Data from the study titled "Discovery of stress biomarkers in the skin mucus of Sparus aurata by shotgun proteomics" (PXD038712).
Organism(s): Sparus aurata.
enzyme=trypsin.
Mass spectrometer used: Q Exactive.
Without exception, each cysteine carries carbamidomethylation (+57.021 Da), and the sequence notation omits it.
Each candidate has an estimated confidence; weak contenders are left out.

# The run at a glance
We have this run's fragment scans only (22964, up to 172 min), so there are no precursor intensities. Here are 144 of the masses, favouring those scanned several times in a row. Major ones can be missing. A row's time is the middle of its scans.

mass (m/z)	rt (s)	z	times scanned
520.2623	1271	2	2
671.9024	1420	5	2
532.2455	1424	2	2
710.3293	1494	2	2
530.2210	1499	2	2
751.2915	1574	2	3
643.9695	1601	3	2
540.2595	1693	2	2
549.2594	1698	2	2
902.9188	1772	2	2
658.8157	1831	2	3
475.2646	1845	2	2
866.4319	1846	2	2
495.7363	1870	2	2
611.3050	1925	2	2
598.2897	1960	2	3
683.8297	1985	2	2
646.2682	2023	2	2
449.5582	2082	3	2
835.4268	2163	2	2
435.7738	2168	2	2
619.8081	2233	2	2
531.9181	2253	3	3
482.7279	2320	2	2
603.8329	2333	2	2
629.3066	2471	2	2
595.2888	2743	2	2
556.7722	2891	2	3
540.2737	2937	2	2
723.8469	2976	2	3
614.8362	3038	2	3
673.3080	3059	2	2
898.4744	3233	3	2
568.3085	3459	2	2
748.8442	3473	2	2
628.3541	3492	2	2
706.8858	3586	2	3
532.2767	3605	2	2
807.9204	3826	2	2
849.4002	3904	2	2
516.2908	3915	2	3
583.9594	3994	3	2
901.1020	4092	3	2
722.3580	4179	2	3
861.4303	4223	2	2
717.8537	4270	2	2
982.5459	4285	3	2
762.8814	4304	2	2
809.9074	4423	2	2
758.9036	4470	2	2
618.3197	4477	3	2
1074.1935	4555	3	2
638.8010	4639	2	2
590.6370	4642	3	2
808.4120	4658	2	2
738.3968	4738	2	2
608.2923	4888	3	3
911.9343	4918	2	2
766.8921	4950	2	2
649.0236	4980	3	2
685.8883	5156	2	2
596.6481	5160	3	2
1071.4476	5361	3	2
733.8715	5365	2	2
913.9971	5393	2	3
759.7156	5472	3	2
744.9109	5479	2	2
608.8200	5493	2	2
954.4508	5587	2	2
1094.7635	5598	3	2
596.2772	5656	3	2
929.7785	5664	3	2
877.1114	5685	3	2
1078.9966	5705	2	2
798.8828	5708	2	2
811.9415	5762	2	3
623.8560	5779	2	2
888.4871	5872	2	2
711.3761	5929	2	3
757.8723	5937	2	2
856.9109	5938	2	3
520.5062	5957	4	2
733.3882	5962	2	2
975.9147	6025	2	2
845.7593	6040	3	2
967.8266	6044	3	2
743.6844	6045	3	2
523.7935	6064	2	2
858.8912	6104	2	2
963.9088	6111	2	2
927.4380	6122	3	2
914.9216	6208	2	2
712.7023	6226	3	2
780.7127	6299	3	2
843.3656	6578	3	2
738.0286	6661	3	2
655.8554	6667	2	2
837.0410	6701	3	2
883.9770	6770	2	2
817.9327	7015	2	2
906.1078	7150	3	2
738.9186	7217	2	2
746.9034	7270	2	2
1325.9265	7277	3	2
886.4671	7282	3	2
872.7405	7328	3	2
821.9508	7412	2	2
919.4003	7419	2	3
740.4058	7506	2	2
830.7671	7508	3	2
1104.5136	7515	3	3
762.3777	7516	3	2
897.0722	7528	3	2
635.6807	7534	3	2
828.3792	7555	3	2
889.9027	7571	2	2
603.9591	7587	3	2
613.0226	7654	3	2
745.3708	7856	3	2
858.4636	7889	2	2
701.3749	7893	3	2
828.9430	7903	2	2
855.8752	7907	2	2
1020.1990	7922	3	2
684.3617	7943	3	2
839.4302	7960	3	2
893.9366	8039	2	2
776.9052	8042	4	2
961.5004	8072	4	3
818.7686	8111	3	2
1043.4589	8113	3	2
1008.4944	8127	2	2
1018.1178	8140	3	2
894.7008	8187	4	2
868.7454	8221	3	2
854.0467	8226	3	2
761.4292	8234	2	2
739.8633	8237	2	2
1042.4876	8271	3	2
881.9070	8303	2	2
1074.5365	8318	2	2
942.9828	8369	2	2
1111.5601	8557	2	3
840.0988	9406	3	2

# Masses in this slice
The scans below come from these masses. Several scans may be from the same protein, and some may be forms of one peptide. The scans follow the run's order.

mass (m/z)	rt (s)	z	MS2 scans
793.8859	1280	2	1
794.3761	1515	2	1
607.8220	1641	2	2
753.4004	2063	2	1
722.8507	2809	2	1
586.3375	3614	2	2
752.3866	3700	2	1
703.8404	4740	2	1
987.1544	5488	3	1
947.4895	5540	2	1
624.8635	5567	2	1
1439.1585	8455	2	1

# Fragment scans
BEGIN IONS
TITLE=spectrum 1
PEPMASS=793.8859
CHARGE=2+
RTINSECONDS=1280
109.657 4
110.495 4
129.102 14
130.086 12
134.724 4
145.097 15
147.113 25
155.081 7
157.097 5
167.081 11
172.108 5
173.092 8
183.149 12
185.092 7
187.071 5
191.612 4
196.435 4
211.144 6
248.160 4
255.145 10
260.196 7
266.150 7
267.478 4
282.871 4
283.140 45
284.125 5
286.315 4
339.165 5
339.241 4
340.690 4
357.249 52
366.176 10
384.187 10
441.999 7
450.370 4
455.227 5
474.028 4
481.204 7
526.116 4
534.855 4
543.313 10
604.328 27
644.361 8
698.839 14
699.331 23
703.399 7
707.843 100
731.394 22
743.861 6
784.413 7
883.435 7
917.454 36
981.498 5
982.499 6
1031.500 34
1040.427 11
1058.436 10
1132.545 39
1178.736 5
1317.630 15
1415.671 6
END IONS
Proposed peptide: TAPGQTNGESTGEPIK - 99%
From: AP-1 complex subunit gamma (AP1G2, A0A671XF13)
Ions assigned:
129.102  y1-H2O
130.086  y1-NH3
145.097  a2
147.113  y1
155.081  b2-H2O
173.092  b2
183.149  internal PI-CO
187.071  internal GE
211.144  internal PI
260.196  y2
283.140  internal PGQ
284.125  internal GEP
339.241  y3-H2O
357.249  y3
384.187  internal PGQT
455.227  b5
543.313  y5
644.361  y6
698.839  y14-H2O++
699.331  y14-NH3++
707.843  y14++
731.394  y7
917.454  y9
1031.500  y10
1132.545  y11
1317.630  y13

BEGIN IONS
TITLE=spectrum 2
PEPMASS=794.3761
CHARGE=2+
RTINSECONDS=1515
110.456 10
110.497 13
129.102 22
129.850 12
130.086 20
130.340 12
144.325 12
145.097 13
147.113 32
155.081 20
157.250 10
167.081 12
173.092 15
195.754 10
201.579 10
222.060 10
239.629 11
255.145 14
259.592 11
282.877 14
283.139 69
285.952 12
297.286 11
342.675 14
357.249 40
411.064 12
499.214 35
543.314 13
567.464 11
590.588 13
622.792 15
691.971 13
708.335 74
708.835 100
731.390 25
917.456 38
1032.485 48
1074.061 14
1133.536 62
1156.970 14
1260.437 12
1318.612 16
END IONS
Compared with scan 1, this peptide measures about 0.98 Da heavier. The peaks in common include that scan's b2, y1, y3, y5, y7 and y9. Moved by the same mass, divided by the ion's charge: that scan's y10 to 1032.485, y11 to 1133.536, y13 to 1318.612, y14++ to 708.335.
Proposed peptide: TAPGQTN(+0.98)GESTGEPIK - 99%
From: AP-1 complex subunit gamma (AP1G2, A0A671XF13)
Ions assigned:
129.102  y1-H2O
130.086  y1-NH3
145.097  a2
147.113  y1
155.081  b2-H2O
173.092  b2
283.139  internal PGQ
357.249  y3
499.214  internal PGQTN(+0.98)
543.314  y5
708.335  y14++
708.835  y14++ 13C
731.390  y7
917.456  y9
1032.485  y10
1133.536  y11
1318.612  y13

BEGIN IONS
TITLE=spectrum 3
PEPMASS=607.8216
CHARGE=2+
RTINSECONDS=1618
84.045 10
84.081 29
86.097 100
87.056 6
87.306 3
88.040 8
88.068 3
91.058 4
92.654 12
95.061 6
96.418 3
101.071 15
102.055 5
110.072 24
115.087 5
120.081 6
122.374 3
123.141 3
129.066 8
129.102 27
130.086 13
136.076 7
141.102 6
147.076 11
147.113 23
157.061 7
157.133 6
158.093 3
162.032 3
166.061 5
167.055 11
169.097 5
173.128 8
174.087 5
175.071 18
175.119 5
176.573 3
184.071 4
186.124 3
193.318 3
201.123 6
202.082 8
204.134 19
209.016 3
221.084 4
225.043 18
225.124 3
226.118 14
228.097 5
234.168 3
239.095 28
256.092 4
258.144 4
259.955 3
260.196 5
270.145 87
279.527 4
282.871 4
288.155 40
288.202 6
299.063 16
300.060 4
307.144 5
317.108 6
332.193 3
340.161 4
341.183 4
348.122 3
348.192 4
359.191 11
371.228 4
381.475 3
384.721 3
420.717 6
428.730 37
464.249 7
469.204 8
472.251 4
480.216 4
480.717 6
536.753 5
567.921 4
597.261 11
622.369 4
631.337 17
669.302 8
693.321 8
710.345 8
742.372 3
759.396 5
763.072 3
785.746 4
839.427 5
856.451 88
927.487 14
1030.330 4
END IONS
Proposed peptide: SSLAPQNEQLK - 99%
From: Apolipoprotein A-I (apoa1, O42175)
Ions assigned:
84.045  imm E-H2O
84.081  imm K-NH3
86.097  imm L/I
87.056  imm N
101.071  imm Q
102.055  imm E
129.102  y1-H2O
130.086  y1-NH3
141.102  internal AP-CO
147.076  a2
147.113  y1
157.061  b2-H2O
169.097  internal AP
173.128  internal SL-CO
175.071  b2
201.123  internal SL
226.118  internal PQ
260.196  y2
270.145  b3-H2O
288.155  b3
340.161  internal PQN
341.183  b4-H2O
359.191  b4
371.228  y3-NH3
428.730  y7++
464.249  y8++
469.204  internal PQNE
597.261  internal PQNEQ
631.337  y5
710.345  internal PQNEQL
742.372  y6-NH3
759.396  y6
839.427  y7-NH3
856.451  y7
927.487  y8

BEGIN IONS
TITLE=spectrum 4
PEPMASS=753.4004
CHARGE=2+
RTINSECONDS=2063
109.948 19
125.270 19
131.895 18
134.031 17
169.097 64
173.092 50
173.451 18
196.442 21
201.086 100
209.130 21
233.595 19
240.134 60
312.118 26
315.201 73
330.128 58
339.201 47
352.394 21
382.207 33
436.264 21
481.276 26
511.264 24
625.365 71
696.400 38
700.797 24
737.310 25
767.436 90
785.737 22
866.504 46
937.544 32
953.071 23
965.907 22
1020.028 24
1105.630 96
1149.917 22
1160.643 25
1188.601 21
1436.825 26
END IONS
Proposed peptide: AEEAPAAVAAPAAAPAK - 99%
From: Histone H1 (A0A671WRX3)
Ions assigned:
169.097  internal AP
173.092  a2
201.086  b2
240.134  internal APA
312.118  b3-H2O
315.201  y3
330.128  b3
339.201  internal PAAV
481.276  internal PAAVAA
625.365  y7
696.400  y8
767.436  y9
866.504  y10
937.544  y11
1105.630  y13

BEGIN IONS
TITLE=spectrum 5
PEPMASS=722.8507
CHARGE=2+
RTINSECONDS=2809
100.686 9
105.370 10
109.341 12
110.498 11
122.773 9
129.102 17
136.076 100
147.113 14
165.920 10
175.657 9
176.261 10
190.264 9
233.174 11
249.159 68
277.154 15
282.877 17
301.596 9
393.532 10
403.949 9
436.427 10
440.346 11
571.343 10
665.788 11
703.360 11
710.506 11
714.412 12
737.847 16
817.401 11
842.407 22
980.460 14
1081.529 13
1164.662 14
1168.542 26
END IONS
Proposed peptide: YLSTYNNAIEEK - 99%
From: Maestro heat-like repeat family member 1 (mroh1, A0A671WT89)
Ions assigned:
129.102  y1-H2O
136.076  imm Y
147.113  y1
249.159  a2
277.154  b2
703.360  y6
817.401  y7
980.460  y8
1168.542  y10

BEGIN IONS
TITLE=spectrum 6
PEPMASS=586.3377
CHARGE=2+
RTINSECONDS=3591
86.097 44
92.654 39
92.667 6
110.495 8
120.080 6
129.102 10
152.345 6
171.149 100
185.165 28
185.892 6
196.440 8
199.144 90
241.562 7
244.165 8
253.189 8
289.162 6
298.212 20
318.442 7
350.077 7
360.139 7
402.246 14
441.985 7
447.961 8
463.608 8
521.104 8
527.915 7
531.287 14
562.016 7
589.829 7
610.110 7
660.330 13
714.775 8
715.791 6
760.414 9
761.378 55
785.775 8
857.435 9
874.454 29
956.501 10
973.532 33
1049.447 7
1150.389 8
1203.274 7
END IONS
Proposed peptide: VVVITEELRN - 99%
From: Keratin 15 (krt94, A0A671TYG0) (or a close relative)
Ions assigned:
86.097  imm L/I
171.149  a2
199.144  b2
289.162  y2
298.212  b3
360.139  internal TEE
402.246  y3
531.287  y4
660.330  y5
761.378  y6
857.435  y7-NH3
874.454  y7
956.501  y8-NH3
973.532  y8

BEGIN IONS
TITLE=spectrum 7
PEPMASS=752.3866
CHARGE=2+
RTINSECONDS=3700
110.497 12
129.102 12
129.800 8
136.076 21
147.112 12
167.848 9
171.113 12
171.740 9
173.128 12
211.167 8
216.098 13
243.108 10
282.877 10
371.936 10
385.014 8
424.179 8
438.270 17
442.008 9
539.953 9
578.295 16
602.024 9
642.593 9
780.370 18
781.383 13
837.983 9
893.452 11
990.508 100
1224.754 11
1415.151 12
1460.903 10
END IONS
Proposed peptide: VATNQPLAMTCGLK - 90%
From: Maestro heat-like repeat family member 1 (mroh1, A0A671WT89)
Ions assigned:
129.102  y1-H2O
147.112  y1
171.113  b2
578.295  y5
780.370  y7
893.452  y8
990.508  y9

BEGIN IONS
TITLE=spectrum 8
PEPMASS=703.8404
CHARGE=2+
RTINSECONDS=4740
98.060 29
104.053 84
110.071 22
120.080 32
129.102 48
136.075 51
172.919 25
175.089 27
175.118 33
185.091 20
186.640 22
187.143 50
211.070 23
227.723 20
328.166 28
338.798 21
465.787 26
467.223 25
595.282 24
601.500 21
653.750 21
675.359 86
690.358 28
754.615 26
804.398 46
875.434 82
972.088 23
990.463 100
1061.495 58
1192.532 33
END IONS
Proposed peptide: LTMADAELNCIR - 99%
From: Galactose-specific lectin nattectin-like (LOC115584950, A0A671U3W7)
Ions assigned:
104.053  imm M
175.118  y1
187.143  a2
328.166  b3-H2O
675.359  y5
804.398  y6
875.434  y7
990.463  y8
1061.495  y9
1192.532  y10

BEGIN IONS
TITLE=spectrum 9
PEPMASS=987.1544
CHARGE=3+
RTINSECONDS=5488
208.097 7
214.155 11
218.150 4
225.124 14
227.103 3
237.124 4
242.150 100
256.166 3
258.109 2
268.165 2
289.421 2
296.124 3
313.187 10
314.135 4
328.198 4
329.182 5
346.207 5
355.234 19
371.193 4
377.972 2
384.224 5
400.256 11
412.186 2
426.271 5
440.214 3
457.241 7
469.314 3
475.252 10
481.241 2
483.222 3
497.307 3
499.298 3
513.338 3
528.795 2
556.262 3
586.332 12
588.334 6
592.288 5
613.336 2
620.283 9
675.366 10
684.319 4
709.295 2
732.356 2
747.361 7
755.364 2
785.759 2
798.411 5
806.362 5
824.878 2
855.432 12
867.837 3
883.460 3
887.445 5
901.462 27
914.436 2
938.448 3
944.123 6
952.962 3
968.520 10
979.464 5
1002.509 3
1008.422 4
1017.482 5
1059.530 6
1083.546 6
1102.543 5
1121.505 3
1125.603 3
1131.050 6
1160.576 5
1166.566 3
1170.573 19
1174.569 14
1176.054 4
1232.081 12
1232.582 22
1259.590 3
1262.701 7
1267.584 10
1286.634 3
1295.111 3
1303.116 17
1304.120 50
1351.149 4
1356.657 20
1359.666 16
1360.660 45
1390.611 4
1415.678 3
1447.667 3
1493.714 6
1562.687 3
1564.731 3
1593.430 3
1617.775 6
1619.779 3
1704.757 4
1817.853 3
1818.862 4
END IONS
Proposed peptide: IQIAADSGGLMERPCSLTGTPESIEQAK - 99%
From: Far upstream element-binding protein 3-like (LOC115581238, A0A671TP45)
Ions assigned:
214.155  a2
218.150  y2
225.124  b2-NH3
227.103  internal PE
242.150  b2
256.166  internal IAA
258.109  internal EQ
296.124  internal PES-H2O
313.187  internal QIA
314.135  internal PES
328.198  y3-H2O
329.182  y3-NH3
346.207  y3
355.234  b3
371.193  internal IEQ
384.224  internal QIAA
426.271  b4
457.241  y4-H2O
469.314  a5
475.252  y4
497.307  b5
556.262  internal PESIE
588.334  y5
675.366  y6
684.319  internal PESIEQ
883.460  y8-H2O
887.445  y16++
901.462  y8
979.464  b19++
1002.509  y9
1017.482  y18++
1059.530  y10
1102.543  y20++
1131.050  y21++
1160.576  y11
1174.569  y22++
1232.081  y23++
1232.582  y23++ 13C
1267.584  y24++
1303.116  y25++
1351.149  y26-NH3++
1359.666  y26++
1617.775  y15

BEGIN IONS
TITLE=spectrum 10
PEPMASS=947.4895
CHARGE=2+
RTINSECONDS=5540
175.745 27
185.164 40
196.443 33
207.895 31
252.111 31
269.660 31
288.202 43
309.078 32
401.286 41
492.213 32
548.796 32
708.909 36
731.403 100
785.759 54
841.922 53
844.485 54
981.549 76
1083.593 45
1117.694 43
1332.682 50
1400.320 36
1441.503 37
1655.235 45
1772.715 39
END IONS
Proposed peptide: IVEGYSYTHLSAGDLLR - 90%
From: UMP-CMP kinase (CMPK1, A0A671WXY1)
Ions assigned:
185.164  a2
288.202  y2
401.286  y3
731.403  y7
844.485  y8
981.549  y9
1332.682  y12

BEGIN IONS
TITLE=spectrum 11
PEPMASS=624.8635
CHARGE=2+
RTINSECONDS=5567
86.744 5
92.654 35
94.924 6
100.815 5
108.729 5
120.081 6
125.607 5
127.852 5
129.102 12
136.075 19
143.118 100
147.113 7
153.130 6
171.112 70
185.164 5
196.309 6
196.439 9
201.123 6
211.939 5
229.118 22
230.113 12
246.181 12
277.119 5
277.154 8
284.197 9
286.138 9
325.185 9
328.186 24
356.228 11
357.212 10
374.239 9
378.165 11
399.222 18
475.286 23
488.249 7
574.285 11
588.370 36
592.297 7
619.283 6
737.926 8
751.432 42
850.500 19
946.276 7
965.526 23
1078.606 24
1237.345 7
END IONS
Proposed peptide: AVLDVYLTQVK - 99%
From: Apolipoprotein A-I (apoa1, O42175)
Ions assigned:
129.102  y1-H2O
136.075  imm Y
143.118  a2
147.113  y1
171.112  b2
201.123  internal LD-CO
229.118  internal LD
230.113  internal TQ
246.181  y2
277.154  internal YL
284.197  b3
328.186  internal VLD
356.228  y3-H2O
357.212  y3-NH3
374.239  y3
378.165  internal DVY
399.222  b4
475.286  y4
588.370  y5
751.432  y6
850.500  y7
965.526  y8
1078.606  y9

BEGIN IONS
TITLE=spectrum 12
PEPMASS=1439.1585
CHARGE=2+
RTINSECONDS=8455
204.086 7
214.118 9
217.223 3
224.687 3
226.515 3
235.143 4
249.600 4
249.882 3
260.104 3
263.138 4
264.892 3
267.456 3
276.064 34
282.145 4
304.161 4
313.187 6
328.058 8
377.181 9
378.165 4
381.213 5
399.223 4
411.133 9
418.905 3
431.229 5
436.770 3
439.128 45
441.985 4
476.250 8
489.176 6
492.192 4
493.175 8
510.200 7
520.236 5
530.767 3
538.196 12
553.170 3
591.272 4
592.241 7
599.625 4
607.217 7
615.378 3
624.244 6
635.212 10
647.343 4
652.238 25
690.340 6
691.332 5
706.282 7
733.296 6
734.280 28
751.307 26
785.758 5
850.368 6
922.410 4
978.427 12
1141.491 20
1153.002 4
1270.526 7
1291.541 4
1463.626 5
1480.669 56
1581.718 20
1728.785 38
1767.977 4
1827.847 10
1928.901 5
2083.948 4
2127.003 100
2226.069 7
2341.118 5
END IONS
Proposed peptide: CDYVNVPTTVFTPLEYGACGLSEER - 99%
From: thioredoxin-disulfide reductase (NADPH) (TXNRD3, A0A671V0E3)
Ions assigned:
214.118  internal VN
235.143  internal YV-CO
263.138  internal YV
276.064  b2
304.161  y2
313.187  internal VNV
377.181  internal YVN
378.165  internal DYV
399.223  internal VPTT
411.133  a3
439.128  b3
476.250  internal YVNV
510.200  a4
520.236  y4
538.196  b4
624.244  a5
635.212  b5-NH3
652.238  b5
690.340  y6
733.296  b6-H2O
734.280  b6-NH3
751.307  b6
850.368  y7
978.427  y9
1141.491  y10
1270.526  y11
1480.669  y13
1581.718  y14
1728.785  y15
1827.847  y16
1928.901  y17
2127.003  y19
2226.069  y20

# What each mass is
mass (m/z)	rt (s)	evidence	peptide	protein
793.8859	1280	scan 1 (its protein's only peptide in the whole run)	TAPGQTNGESTGEPIK	AP1G2 (rests on one peptide)
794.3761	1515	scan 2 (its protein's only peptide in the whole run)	TAPGQTN(+0.98)GESTGEPIK	AP1G2 (rests on one peptide)
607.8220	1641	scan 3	SSLAPQNEQLK	apoa1
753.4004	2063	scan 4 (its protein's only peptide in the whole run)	AEEAPAAVAAPAAAPAK	Histone H1 (A0A671WRX3) (rests on one peptide)
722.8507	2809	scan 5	YLSTYNNAIEEK	mroh1
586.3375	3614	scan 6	VVVITEELRN	krt94 (or a close relative)
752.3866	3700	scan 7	VATNQPLAMTCGLK	mroh1
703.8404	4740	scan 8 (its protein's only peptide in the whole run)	LTMADAELNCIR	Galactose-specific lectin nattectin-like (A0A671U3W7) (rests on one peptide)
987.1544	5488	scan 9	IQIAADSGGLMERPCSLTGTPESIEQAK	Far upstream element-binding protein 3-like (A0A671TP45)
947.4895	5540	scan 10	IVEGYSYTHLSAGDLLR	CMPK1
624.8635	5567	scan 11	AVLDVYLTQVK	apoa1
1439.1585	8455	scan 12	CDYVNVPTTVFTPLEYGACGLSEER	TXNRD3

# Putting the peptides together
- Scans 3 and 11: 2 peptides of Apolipoprotein A-I (apoa1, O42175). These scans cover residues 34-44 and 115-125 of its 260 residues.
- Scans 5 and 7: 2 peptides of Maestro heat-like repeat family member 1 (mroh1, A0A671WT89). These scans cover residues 634-645 and 1200-1213 of its 1636 residues.